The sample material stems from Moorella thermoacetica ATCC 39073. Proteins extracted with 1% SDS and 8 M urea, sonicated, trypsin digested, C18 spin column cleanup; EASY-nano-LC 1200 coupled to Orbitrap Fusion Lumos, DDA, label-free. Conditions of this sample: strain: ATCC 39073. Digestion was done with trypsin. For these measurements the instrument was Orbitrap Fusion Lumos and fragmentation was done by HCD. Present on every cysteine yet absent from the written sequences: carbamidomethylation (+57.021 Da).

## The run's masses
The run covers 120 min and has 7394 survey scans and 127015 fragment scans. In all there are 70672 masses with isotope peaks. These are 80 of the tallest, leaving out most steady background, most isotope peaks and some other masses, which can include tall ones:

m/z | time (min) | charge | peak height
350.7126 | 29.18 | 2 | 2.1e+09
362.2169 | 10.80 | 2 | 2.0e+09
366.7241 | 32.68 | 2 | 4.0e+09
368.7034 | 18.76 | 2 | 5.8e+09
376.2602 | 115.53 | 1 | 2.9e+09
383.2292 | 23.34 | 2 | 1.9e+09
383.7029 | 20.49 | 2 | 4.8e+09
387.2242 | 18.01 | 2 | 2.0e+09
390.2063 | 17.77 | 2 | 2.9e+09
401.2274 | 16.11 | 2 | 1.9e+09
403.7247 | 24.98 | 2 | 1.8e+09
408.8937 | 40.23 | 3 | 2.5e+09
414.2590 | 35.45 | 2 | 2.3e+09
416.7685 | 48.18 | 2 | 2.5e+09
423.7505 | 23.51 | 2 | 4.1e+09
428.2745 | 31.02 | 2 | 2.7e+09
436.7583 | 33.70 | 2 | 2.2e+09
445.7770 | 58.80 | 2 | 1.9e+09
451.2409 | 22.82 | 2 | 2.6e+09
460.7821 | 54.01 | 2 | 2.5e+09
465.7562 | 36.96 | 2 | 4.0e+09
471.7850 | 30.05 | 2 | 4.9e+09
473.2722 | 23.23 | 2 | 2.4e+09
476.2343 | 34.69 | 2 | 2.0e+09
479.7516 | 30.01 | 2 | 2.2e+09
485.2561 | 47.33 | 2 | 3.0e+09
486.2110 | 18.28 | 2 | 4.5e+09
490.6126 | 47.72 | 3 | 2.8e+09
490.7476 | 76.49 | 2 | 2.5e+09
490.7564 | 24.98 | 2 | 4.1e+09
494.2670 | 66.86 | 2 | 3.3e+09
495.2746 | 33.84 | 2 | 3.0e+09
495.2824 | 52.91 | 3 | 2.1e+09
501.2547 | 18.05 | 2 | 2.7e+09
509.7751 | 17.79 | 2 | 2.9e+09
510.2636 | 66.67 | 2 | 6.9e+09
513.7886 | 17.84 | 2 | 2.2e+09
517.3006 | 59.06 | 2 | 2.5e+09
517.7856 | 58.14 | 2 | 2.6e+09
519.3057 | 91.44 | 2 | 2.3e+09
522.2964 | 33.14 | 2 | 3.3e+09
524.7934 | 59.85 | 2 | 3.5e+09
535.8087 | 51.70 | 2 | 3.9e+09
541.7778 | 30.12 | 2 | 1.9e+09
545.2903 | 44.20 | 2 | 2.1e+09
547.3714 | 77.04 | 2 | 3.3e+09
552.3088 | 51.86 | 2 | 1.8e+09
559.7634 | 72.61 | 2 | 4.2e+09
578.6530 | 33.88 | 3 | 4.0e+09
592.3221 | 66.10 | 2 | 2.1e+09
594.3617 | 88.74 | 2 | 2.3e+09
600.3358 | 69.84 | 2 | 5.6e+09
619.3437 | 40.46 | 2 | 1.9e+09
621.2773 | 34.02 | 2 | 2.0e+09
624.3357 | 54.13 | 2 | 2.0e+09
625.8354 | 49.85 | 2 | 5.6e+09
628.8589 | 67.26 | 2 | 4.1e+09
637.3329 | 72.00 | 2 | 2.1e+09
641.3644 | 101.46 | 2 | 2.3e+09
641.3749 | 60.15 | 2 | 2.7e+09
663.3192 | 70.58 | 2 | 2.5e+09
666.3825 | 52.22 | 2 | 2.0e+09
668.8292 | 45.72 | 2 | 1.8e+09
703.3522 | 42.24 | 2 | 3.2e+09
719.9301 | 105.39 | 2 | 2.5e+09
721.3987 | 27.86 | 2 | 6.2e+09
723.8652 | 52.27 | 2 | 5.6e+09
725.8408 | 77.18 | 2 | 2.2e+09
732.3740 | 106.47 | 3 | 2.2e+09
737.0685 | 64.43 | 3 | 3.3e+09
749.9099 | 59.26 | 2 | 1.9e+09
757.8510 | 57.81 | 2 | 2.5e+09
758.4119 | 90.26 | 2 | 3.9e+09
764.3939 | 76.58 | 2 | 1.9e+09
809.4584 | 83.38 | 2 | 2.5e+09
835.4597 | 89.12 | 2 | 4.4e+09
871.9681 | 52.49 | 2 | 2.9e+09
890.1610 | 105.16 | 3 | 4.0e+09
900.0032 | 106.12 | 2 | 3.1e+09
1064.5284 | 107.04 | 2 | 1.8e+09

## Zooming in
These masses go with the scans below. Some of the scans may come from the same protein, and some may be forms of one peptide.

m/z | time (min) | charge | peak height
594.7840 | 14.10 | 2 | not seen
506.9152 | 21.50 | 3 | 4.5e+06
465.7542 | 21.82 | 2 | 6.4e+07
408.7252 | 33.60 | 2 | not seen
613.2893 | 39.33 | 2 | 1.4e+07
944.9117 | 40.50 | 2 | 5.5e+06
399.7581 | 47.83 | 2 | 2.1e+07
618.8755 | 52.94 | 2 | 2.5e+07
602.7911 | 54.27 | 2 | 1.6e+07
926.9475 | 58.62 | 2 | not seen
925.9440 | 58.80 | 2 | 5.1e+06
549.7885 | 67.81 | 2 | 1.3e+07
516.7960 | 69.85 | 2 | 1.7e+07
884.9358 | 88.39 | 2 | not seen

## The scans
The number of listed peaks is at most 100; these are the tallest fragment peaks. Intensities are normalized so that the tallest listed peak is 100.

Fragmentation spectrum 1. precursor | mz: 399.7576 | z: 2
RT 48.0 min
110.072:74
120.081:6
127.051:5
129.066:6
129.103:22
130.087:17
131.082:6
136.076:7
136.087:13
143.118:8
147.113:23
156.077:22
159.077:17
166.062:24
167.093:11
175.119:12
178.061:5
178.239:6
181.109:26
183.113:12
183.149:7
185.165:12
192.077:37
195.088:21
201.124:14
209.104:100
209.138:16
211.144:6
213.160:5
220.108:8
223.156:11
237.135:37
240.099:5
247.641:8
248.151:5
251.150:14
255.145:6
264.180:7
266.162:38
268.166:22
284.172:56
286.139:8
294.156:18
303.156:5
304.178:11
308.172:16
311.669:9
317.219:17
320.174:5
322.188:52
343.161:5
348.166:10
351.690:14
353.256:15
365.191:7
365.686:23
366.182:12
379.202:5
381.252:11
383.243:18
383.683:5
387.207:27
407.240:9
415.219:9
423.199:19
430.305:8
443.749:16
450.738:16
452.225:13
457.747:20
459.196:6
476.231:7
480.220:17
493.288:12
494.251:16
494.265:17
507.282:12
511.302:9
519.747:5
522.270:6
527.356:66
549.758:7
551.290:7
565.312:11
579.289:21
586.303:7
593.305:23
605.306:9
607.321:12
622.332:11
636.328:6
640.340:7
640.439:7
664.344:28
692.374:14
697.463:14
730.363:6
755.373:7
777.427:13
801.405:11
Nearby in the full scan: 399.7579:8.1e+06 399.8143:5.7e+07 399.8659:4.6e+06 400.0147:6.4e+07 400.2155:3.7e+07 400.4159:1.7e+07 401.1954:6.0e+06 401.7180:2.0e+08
Interpreted peaks:
147.113,y1+ +K
317.219,y3+ +GI
430.305,y4+ +L
527.356,y5+ +P
264.180,y5++
640.439,y6+ +L
697.463,y7+ +G
159.077,b2+ +TG
129.103,y1-H2O+
130.087,y1-NH3+
131.082,a2+
First choice: TGLPLGIK - strong, 90%

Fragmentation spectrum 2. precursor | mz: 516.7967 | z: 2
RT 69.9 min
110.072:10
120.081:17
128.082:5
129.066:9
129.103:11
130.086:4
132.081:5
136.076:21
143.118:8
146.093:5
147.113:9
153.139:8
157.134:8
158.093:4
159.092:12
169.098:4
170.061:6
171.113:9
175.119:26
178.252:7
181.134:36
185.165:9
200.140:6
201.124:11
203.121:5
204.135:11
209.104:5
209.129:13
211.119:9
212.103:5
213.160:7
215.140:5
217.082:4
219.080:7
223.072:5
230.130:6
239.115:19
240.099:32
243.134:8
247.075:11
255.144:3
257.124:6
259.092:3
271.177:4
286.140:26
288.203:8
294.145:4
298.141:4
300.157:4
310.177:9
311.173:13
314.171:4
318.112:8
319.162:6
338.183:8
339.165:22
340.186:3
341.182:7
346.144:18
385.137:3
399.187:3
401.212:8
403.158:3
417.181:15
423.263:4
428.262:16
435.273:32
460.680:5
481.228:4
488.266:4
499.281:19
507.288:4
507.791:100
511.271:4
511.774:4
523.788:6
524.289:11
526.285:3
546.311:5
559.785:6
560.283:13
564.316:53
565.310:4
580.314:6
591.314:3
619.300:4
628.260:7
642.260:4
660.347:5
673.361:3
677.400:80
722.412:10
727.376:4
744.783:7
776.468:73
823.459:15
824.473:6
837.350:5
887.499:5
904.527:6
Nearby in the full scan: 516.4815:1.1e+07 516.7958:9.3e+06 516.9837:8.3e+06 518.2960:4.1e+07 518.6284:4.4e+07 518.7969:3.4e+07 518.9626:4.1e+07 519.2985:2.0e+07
Interpreted peaks:
175.119,y1+ +R
288.203,y2+ +L
435.273,y3+ +F
564.316,y4+ +E
677.400,y5+ +L
776.468,y6+ +V
904.527,y7+ +Q
257.124,b2+ +QQ
158.093,y1-NH3+
271.177,y2-NH3+
887.499,y7-NH3+
239.115,b2-H2O+
240.099,b2-NH3+
338.183,b3-H2O+
339.165,b3-NH3+
580.314,b5-H2O+
727.376,b6-H2O+
507.791,prec-H2O++
185.165,internal-VL-CO
213.160,internal-VL
215.140,internal-LE-CO
243.134,internal-LE
120.081,imm F
First choice: QQVLEFLR - very strong, 99%

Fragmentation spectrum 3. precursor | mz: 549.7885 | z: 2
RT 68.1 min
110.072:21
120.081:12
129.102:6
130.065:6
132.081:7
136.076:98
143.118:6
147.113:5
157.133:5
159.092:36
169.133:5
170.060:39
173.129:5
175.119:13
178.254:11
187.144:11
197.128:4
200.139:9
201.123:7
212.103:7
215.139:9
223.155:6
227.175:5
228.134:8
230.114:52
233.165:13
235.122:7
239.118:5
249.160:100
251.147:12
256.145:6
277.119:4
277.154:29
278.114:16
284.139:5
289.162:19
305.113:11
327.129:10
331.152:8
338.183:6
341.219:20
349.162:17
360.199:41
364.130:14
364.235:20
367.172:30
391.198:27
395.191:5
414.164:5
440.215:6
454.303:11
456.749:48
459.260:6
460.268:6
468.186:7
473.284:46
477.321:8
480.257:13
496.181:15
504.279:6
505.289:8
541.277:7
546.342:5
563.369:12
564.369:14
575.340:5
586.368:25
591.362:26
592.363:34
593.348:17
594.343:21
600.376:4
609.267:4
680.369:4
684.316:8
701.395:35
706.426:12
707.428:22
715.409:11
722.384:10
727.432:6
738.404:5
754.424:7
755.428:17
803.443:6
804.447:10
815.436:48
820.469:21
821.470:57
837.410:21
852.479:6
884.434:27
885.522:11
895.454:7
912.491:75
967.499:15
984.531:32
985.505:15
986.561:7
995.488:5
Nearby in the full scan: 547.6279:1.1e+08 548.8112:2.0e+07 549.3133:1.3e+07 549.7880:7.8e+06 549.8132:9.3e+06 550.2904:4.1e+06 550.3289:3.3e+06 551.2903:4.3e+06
Interpreted peaks:
175.119,y1+ +R
289.162,y3+ +GG
360.199,y4+ +A
473.284,y5+ +L
586.368,y6+ +L
701.395,y7+ +D
815.436,y8+ +N
912.491,y9+ +P
456.749,y9++
284.139,b2+ +WP
496.181,b4-NH3+
609.267,b5-NH3+
256.145,a2+
541.277,prec-NH3++
327.129,internal-PND
440.215,internal-PNDL
159.092,imm W
First choice: WPNDLLAGGR - very strong, 99%

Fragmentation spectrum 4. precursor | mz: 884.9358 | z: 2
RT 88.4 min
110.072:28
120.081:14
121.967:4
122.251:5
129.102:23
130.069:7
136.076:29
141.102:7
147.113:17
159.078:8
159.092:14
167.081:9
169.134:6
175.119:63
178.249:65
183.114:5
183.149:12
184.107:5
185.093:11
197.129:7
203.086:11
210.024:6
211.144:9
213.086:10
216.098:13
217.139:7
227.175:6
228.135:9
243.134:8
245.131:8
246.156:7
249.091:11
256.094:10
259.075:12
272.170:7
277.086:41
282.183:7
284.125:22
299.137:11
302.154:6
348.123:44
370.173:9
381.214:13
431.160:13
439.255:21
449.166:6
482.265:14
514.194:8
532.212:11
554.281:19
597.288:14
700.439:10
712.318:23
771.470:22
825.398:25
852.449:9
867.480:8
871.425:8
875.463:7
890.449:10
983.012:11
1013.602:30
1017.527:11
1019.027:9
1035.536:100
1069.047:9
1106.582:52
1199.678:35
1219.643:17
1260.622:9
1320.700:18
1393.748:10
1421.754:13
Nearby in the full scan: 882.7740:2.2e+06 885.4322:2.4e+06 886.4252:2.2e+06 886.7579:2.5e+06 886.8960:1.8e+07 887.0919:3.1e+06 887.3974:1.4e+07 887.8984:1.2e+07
Interpreted peaks:
147.113,y1+ +K
381.214,y3+ +FS
482.265,y4+ +T
597.288,y5+ +D
712.318,y6+ +D
825.398,y7+ +L
1035.536,y9+ +PI
1106.582,y10+ +A
1219.643,y11+ +L
1320.700,y12+ +T
1421.754,y13+ +T
277.086,b2+ +M(+15.99)E
348.123,b3+ +A
449.166,b4+ +T
129.102,y1-H2O+
1017.527,y9-H2O+
213.086,b2-CH4SO+
259.075,b2-H2O+
284.125,b3-CH4SO+
431.160,b4-H2O+
532.212,b5-H2O+
249.091,a2+
282.183,internal-LAP
439.255,internal-PILD
554.281,internal-PILDD
120.081,imm F
First choice: M(+15.99)EATTLAPILDDTFSK - very strong, 99%

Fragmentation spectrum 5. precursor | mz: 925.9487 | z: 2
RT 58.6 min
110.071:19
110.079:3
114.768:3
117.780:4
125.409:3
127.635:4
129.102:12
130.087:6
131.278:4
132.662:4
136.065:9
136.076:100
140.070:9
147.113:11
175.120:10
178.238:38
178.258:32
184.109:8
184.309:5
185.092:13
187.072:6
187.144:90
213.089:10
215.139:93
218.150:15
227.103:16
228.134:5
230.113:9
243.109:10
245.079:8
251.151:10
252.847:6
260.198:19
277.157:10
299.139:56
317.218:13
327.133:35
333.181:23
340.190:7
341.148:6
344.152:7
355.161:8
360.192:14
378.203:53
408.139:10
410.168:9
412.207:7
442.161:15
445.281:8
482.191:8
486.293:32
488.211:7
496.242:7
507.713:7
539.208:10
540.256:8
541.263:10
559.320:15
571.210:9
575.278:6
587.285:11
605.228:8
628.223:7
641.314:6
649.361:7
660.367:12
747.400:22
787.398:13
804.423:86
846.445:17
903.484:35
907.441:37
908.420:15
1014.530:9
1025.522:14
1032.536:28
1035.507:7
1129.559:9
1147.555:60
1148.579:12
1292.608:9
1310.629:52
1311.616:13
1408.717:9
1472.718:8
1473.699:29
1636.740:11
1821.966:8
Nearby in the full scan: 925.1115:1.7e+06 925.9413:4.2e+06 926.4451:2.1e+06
Interpreted peaks:
147.113,y1+ +K
218.150,y2+ +A
317.218,y3+ +V
445.281,y4+ +Q
559.320,y5+ +N
660.367,y6+ +T
747.400,y7+ +S
804.423,y8+ +G
903.484,y9+ +V
1032.536,y10+ +E
1147.555,y11+ +D
1310.629,y12+ +Y
1473.699,y13+ +Y
1636.740,y14+ +Y
215.139,b2+ +TL
378.203,b3+ +Y
541.263,b4+ +Y
129.102,y1-H2O+
130.087,y1-NH3+
787.398,y8-NH3+
1014.530,y10-H2O+
1129.559,y11-H2O+
1292.608,y12-H2O+
360.192,b3-H2O+
187.144,a2+
228.134,internal-QV
243.109,internal-NQ
245.079,internal-DE
277.157,internal-LY
299.139,internal-YY-CO
327.133,internal-YY
408.139,internal-YDE
442.161,internal-YYD
605.228,internal-YYYD
136.076,imm Y
First choice: TLYYYDEVGSTNQVAK - very strong, 99%

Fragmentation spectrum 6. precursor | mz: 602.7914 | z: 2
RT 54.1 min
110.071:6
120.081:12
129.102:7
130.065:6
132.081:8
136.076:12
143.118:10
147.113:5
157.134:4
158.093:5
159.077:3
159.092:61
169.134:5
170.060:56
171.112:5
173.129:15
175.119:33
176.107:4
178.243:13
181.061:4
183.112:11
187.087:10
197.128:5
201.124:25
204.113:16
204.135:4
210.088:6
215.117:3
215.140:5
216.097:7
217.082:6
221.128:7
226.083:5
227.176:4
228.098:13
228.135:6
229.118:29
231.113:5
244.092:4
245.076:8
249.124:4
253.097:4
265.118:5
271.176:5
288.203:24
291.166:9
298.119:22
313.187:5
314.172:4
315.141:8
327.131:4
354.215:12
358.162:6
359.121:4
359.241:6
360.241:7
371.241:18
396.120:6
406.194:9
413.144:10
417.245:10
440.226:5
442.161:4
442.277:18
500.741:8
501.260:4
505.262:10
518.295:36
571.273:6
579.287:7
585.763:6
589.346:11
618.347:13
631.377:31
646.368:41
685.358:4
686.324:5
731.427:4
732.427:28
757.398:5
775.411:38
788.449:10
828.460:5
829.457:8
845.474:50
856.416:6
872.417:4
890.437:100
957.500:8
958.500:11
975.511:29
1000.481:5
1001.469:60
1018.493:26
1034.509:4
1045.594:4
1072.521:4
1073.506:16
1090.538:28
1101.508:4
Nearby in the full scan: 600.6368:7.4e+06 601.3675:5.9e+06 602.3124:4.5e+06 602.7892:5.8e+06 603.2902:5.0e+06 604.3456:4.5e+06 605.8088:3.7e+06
Interpreted peaks:
175.119,y1+ +R
371.241,y3+ +PV
442.277,y4+ +A
589.346,y5+ +F
646.368,y6+ +G
775.411,y7+ +E
890.437,y8+ +D
1018.493,y9+ +Q
158.093,y1-NH3+
354.215,y3-NH3+
757.398,y7-H2O+
1000.481,y9-H2O+
1001.469,y9-NH3+
500.741,y9-H2O++
298.119,b2-NH3+
413.144,b3-NH3+
120.081,imm F
159.092,imm W
First choice: WQDEGFAPVR - very strong, 99%
Probable second peptide in the scan: LDENTLTEIR/2 at m/z 602.31, with b2+ 229.118, y2+ 288.203, b3+ 358.162, y3+ 417.245, y4+ 518.295, y5+ 631.377, y6+ 732.427, y8+ 975.511, y9+ 1090.538

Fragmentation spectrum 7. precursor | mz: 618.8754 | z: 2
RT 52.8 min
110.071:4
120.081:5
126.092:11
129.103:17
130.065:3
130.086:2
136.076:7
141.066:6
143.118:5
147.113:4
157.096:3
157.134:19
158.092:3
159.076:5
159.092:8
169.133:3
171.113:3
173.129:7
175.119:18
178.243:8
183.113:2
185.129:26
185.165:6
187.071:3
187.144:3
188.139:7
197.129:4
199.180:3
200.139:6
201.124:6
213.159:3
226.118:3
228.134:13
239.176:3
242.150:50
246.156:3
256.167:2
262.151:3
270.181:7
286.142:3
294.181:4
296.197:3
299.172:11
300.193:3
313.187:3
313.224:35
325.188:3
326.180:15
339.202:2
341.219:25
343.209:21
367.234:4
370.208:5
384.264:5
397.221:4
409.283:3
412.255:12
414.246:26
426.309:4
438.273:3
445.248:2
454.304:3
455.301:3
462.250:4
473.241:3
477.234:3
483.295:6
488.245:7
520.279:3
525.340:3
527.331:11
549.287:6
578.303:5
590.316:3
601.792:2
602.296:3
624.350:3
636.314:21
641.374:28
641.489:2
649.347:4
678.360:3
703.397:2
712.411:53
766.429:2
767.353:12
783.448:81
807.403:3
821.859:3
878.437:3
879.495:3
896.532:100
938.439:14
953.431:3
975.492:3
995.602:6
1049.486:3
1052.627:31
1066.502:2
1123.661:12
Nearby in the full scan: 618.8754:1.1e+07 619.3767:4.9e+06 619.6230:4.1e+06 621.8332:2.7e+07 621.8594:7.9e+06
Interpreted peaks:
175.119,y1+ +R
246.156,y2+ +A
343.209,y3+ +P
414.246,y4+ +A
527.331,y5+ +I
641.374,y6+ +N
712.411,y7+ +A
783.448,y8+ +A
896.532,y9+ +L
995.602,y10+ +V
1052.627,y11+ +G
1123.661,y12+ +A
185.129,b2+ +IA
242.150,b3+ +G
341.219,b4+ +V
454.304,b5+ +L
525.340,b6+ +A
158.092,y1-NH3+
326.180,y3-NH3+
397.221,y4-NH3+
624.350,y6-NH3+
157.134,a2+
313.224,a4+
426.309,a5+
129.103,internal-GV-CO
157.096,internal-GV
185.165,internal-VL-CO
200.139,internal-NI-CO
213.159,internal-VL
228.134,internal-NI
256.167,internal-LAA
270.181,internal-GVL
299.172,internal-ANI
370.208,internal-LAAN
First choice: IAGVLAANIAPAR - very strong, 99%

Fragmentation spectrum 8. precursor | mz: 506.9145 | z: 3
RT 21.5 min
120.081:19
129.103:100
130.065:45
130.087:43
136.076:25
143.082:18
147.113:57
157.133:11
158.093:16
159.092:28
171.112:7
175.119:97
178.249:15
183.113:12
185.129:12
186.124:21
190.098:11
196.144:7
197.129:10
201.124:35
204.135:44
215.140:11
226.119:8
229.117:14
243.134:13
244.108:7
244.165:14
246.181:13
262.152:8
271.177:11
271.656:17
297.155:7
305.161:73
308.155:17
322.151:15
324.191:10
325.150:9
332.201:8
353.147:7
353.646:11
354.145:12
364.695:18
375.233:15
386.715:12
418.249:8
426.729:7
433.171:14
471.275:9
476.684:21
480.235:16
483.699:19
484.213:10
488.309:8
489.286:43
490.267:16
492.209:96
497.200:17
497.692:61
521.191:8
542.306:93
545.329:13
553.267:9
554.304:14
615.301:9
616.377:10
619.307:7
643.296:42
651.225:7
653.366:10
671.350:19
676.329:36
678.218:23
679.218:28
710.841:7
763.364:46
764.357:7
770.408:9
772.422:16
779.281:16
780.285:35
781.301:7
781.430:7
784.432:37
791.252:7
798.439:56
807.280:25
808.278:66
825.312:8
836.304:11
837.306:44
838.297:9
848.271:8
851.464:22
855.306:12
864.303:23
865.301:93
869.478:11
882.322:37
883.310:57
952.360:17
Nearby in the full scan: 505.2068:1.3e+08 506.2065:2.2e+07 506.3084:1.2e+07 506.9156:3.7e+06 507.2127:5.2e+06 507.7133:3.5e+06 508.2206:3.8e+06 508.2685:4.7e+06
Interpreted peaks:
175.119,y1+ +R
262.152,y2+ +S
375.233,y3+ +L
490.267,y4+ +D
619.307,y5+ +E
676.329,y6+ +G
763.364,y7+ +S
480.235,b4+
643.296,b5+ +Y
322.151,b5++
158.093,y1-NH3+
615.301,a5+
136.076,imm Y
First choice: HRGEYISGEDLSR - strong, 90%

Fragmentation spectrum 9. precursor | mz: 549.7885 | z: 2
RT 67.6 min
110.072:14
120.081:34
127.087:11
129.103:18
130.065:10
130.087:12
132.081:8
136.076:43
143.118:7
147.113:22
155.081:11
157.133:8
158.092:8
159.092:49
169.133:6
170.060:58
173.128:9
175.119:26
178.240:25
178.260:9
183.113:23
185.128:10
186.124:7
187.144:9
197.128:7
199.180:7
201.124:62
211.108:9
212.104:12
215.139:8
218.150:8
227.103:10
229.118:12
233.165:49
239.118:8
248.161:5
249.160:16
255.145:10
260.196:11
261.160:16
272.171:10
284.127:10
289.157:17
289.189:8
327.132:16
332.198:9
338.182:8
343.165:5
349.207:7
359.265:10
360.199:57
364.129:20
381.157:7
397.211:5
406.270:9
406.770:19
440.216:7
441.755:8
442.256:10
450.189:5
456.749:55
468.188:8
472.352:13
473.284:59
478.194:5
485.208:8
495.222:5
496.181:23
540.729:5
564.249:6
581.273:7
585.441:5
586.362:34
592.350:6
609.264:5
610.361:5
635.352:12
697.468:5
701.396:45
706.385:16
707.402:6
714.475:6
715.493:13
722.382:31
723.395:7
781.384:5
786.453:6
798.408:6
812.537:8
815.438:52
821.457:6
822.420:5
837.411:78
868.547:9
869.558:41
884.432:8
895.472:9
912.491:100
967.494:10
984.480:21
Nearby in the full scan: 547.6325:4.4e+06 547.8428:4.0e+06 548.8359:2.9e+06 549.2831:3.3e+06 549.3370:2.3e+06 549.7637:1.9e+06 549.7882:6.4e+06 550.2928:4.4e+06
The same precursor as scan 3 and at about the same time. The peaks in common include that scan's y1+, y4+, y5+, y7+, y8+, y9+ and y9++.
Interpreted peaks:
175.119,y1+ +R
360.199,y4+ +AGG
473.284,y5+ +L
701.396,y7+ +DL
815.438,y8+ +N
912.491,y9+ +P
456.749,y9++
158.092,y1-NH3+
798.408,y8-NH3+
895.472,y9-NH3+
381.157,b3-NH3+
496.181,b4-NH3+
609.264,b5-NH3+
327.132,internal-PND
343.165,internal-NDL
440.216,internal-PNDL
159.092,imm W
First choice: WPNDLLAGGR - very strong, 99%

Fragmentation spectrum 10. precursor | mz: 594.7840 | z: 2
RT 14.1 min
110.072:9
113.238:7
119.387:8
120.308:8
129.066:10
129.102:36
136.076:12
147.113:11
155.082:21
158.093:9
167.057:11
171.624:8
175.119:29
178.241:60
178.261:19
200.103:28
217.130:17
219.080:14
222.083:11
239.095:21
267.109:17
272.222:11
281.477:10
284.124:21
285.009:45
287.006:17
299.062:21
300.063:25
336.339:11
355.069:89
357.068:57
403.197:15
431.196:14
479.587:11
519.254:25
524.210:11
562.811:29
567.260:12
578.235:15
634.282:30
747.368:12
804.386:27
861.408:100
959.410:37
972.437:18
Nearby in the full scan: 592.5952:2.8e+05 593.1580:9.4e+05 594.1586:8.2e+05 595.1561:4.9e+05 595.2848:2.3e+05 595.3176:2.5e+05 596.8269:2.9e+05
Interpreted peaks:
175.119,y1+ +R
519.254,y4+ +SEQ
634.282,y5+ +D
747.368,y6+ +L
804.386,y7+ +G
861.408,y8+ +G
129.066,b2+ +GA
200.103,b3+ +A
158.093,y1-NH3+
972.437,y9-NH3+
First choice: GAAQGGLDSEQR - very strong, 99%

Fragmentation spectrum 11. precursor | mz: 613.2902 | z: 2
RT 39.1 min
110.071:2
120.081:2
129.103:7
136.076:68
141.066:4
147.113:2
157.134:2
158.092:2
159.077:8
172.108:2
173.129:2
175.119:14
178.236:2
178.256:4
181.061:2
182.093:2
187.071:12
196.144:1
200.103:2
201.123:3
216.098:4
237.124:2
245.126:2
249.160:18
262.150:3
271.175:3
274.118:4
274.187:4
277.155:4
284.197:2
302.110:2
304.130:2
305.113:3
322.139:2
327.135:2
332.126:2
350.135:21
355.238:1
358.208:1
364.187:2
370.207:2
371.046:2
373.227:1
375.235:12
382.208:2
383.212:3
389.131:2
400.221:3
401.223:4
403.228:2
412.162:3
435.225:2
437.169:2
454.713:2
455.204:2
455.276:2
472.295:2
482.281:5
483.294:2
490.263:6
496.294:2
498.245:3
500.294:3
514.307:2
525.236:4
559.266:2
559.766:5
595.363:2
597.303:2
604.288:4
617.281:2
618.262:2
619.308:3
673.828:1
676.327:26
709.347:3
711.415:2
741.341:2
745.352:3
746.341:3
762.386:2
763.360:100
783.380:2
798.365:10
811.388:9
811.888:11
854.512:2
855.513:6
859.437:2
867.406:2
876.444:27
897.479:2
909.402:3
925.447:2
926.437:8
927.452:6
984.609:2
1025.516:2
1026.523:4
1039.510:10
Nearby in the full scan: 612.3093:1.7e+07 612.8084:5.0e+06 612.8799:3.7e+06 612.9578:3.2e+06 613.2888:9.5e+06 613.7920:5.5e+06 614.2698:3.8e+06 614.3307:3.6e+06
Against scan 8, this peptide measures about 293.16 Da lighter. The peaks in common include that scan's y1+, y2+, y3+, y4+, y5+, y6+ and y7+. Shifted by that mass: scan 8's b5+ to 350.135 (b3+ here).
Interpreted peaks:
175.119,y1+ +R
262.150,y2+ +S
375.235,y3+ +L
490.263,y4+ +D
619.308,y5+ +E
676.327,y6+ +G
763.360,y7+ +S
876.444,y8+ +I
1039.510,y9+ +Y
187.071,b2+ +GE
350.135,b3+ +Y
158.092,y1-NH3+
245.126,y2-NH3+
358.208,y3-NH3+
745.352,y7-H2O+
332.126,b3-H2O+
159.077,a2+
322.139,a3+
604.288,prec-H2O++
173.129,internal-IS-CO
201.123,internal-IS
249.160,internal-YI-CO
277.155,internal-YI
364.187,internal-YIS
389.131,internal-SGED
136.076,imm Y
First choice: GEYISGEDLSR - very strong, 99%

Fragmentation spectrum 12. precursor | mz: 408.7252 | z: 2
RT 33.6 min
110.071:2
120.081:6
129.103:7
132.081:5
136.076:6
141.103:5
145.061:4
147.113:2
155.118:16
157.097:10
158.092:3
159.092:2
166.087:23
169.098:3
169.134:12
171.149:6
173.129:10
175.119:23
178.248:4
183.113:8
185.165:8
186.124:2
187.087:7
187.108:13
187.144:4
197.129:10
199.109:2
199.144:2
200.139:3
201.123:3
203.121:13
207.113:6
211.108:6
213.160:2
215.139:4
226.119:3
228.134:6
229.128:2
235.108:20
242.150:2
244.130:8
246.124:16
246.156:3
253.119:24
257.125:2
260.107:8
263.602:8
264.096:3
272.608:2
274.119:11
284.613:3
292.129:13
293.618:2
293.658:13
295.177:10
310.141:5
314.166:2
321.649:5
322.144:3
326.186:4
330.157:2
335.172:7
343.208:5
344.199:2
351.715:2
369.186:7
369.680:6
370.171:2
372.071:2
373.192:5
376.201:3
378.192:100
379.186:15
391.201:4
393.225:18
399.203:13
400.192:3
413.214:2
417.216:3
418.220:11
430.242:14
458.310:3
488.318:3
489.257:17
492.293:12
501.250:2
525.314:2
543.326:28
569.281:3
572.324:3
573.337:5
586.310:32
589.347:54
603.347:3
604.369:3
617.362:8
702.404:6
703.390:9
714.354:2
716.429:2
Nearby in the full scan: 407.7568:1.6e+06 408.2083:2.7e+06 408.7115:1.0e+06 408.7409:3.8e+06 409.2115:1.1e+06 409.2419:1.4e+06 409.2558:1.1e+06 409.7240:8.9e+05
Interpreted peaks:
175.119,y1+ +R
246.156,y2+ +A
343.208,y3+ +P
430.242,y4+ +S
543.326,y5+ +I
274.119,b2+ +SW
158.092,y1-NH3+
229.128,y2-NH3+
326.186,y3-NH3+
413.214,y4-NH3+
207.113,y4-NH3++
525.314,y5-H2O+
246.124,a2+
159.092,imm W
First choice: SWISPAR - moderate, 80%; other - very weak, 20%

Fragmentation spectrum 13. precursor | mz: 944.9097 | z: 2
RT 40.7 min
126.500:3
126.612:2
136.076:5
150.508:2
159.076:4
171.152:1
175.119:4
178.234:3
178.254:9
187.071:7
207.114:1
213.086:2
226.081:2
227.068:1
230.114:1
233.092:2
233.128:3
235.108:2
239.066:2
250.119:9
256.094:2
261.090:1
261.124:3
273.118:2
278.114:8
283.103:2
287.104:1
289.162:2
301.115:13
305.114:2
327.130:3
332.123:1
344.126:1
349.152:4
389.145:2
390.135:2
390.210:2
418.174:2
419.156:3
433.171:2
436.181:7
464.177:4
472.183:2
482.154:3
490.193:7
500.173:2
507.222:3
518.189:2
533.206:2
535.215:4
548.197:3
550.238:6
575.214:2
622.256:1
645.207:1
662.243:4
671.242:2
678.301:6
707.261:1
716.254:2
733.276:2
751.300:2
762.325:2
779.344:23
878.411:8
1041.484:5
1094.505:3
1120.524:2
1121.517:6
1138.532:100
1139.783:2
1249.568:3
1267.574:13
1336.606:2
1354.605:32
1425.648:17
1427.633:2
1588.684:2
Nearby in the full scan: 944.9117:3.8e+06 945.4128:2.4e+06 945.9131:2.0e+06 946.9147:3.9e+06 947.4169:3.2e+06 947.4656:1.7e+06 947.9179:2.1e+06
Interpreted peaks:
175.119,y1+ +R
289.162,y2+ +N
390.210,y3+ +T
550.238,y4+ +C
678.301,y5+ +Q
779.344,y6+ +T
878.411,y7+ +V
1041.484,y8+ +Y
1138.532,y9+ +P
1267.574,y10+ +E
1354.605,y11+ +S
1425.648,y12+ +A
187.071,b2+ +GE
301.115,b3+ +N
464.177,b4+ +Y
535.215,b5+ +A
762.325,y6-NH3+
1120.524,y9-H2O+
1249.568,y10-H2O+
1336.606,y11-H2O+
283.103,b3-H2O+
518.189,b5-NH3+
733.276,b7-H2O+
159.076,a2+
273.118,a3+
436.181,a4+
507.222,a5+
207.114,internal-YA-CO
230.114,internal-TQ
233.128,internal-PY-CO
235.108,internal-YA
250.119,internal-NY-CO
261.124,internal-PY
278.114,internal-NY
349.152,internal-NYA
136.076,imm Y
First choice: GENYASEPYVTQCTNR - very strong, 99%

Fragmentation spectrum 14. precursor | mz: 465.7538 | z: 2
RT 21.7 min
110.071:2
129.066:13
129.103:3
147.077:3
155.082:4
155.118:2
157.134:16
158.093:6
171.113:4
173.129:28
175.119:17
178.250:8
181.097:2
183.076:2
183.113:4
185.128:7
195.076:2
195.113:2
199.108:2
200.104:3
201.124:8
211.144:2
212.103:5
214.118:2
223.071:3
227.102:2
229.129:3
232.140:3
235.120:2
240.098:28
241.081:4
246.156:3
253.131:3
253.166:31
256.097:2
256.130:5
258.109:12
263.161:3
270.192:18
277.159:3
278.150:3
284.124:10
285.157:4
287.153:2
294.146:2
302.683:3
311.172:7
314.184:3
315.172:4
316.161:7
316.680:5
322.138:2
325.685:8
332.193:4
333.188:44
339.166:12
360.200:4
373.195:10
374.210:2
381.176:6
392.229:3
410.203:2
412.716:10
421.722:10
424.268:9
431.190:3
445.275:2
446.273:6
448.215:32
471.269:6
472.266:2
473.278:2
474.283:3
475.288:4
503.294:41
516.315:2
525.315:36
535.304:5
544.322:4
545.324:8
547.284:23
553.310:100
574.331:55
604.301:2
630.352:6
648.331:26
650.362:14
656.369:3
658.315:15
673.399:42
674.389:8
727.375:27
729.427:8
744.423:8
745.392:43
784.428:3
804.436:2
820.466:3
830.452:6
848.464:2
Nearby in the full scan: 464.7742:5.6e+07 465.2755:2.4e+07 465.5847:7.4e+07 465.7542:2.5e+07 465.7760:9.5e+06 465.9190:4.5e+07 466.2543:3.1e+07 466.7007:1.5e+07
Interpreted peaks:
175.119,y1+ +R
246.156,y2+ +A
574.331,y5+ +TNL
673.399,y6+ +V
258.109,b2+ +EQ
158.093,y1-NH3+
229.129,y2-NH3+
656.369,y6-NH3+
784.428,y7-NH3+
392.229,y7-H2O++
240.098,b2-H2O+
241.081,b2-NH3+
339.166,b3-H2O+
First choice: EQVTNLAR - moderate, 80%; other - very weak, 20%
Probable second peptide in the scan: LRPGEPPTVDSAR/3 at m/z 465.58, with b2+ 270.192, y3+ 333.188, b4+ 424.268, y4+ 448.215, y5+ 547.284, b5+ 553.310, y6+ 648.331, b6+ 650.362, b8+ 848.464

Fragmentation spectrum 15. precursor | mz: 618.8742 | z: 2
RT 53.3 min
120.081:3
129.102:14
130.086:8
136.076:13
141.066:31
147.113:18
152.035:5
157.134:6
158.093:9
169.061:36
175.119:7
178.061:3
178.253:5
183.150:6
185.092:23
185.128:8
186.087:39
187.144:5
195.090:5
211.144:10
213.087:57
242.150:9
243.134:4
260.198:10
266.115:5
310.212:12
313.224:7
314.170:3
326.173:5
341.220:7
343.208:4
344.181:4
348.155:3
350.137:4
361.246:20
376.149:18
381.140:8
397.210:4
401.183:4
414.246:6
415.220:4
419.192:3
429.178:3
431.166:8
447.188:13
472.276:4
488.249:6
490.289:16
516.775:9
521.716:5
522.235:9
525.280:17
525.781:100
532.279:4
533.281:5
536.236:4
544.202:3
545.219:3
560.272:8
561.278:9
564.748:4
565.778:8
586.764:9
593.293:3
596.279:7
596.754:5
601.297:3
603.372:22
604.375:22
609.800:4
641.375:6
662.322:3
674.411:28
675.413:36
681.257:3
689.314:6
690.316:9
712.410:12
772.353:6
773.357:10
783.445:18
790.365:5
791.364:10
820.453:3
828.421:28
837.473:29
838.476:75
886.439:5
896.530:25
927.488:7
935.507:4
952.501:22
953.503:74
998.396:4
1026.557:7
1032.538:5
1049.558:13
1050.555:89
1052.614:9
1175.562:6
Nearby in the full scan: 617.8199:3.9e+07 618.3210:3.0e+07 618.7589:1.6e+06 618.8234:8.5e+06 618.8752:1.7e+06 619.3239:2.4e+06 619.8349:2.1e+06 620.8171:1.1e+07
Same precursor as scan 7 and at about the same time. Recurring here: that scan's y1+, y3+, y4+, y6+, y7+, y8+, y9+ and y11+.
Interpreted peaks:
175.119,y1+ +R
343.208,y3+ +PA
414.246,y4+ +A
641.375,y6+ +NI
712.410,y7+ +A
783.445,y8+ +A
896.530,y9+ +L
1052.614,y11+ +GV
185.128,b2+ +IA
242.150,b3+ +G
341.220,b4+ +V
158.093,y1-NH3+
157.134,a2+
313.224,a4+
First choice: IAGVLAANIAPAR - strong, 90%
Probable second peptide in the scan: ANPDYALETLK/2 at m/z 617.82, with y1+ 147.113, b2+ 186.087, y2+ 260.198, y3+ 361.246, y4+ 490.289, y5+ 603.372, y6+ 674.411, y7+ 837.473, y8+ 952.501, y9+ 1049.558

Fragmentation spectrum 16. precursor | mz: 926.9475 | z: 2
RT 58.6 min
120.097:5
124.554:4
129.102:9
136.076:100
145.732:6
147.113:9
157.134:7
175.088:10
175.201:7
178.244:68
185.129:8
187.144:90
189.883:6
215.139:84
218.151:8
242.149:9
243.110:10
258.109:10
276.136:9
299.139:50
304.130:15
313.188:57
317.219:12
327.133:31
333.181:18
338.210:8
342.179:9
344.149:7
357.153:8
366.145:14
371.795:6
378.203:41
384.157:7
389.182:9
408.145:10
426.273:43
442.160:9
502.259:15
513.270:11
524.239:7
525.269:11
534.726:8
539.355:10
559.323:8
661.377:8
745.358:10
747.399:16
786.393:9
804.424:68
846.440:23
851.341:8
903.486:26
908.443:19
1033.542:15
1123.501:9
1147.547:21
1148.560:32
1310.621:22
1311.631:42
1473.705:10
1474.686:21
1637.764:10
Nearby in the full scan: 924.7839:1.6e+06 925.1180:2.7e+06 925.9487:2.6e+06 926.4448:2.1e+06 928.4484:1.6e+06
Interpreted peaks:
147.113,y1+ +K
218.151,y2+ +A
317.219,y3+ +V
559.323,y5+ +NQ
747.399,y7+ +ST
804.424,y8+ +G
903.486,y9+ +V
1147.547,y11+ +DE
1310.621,y12+ +Y
1473.705,y13+ +Y
215.139,b2+ +TL
378.203,b3+ +Y
129.102,y1-H2O+
187.144,a2+
243.110,internal-NQ
299.139,internal-YY-CO
327.133,internal-YY
342.179,internal-NQV
442.160,internal-YYD
136.076,imm Y
1311.631,y12+ M+1
First choice: TLYYYDEVGSTNQVAK picked at isotope +2 - very strong, 99%

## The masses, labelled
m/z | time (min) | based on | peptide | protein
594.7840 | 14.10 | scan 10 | GAAQGGLDSEQR | liaS
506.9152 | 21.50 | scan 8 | HRGEYISGEDLSR | birA
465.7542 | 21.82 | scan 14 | EQVTNLAR (uncertain) | liaS, if the peptide is right
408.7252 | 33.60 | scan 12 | SWISPAR (uncertain) | birA, if the peptide is right
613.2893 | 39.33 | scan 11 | GEYISGEDLSR | birA
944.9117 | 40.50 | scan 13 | GENYASEPYVTQCTNR | Methyl-accepting chemotaxis sensory transducer (Q2RGW4)
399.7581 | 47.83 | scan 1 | TGLPLGIK | birA
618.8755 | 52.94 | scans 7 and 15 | IAGVLAANIAPAR | Methyl-accepting chemotaxis sensory transducer (Q2RGW4)
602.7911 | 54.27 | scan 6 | WQDEGFAPVR | birA
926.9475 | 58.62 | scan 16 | TLYYYDEVGSTNQVAK picked at isotope +2 | birA
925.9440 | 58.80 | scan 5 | TLYYYDEVGSTNQVAK | birA
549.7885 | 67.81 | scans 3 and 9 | WPNDLLAGGR | birA
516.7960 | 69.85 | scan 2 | QQVLEFLR | birA
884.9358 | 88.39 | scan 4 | M(+15.99)EATTLAPILDDTFSK | Methyl-accepting chemotaxis sensory transducer (Q2RGW4)

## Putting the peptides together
- Scans 1, 2, 3, 5, 6, 8, 9, 11 and 16: 7 peptides of Bifunctional ligase/repressor BirA (birA, Q2RM58). These scans cover residues 8-15, 17-29, 86-101, 172-189 and 262-271 of its 282 residues. Scan 12 may belong here too.
- Scans 4, 7, 13 and 15: 3 peptides of Methyl-accepting chemotaxis sensory transducer (Moth_2029, Q2RGW4). These scans cover residues 453-468, 508-523 and 539-551 of its 552 residues.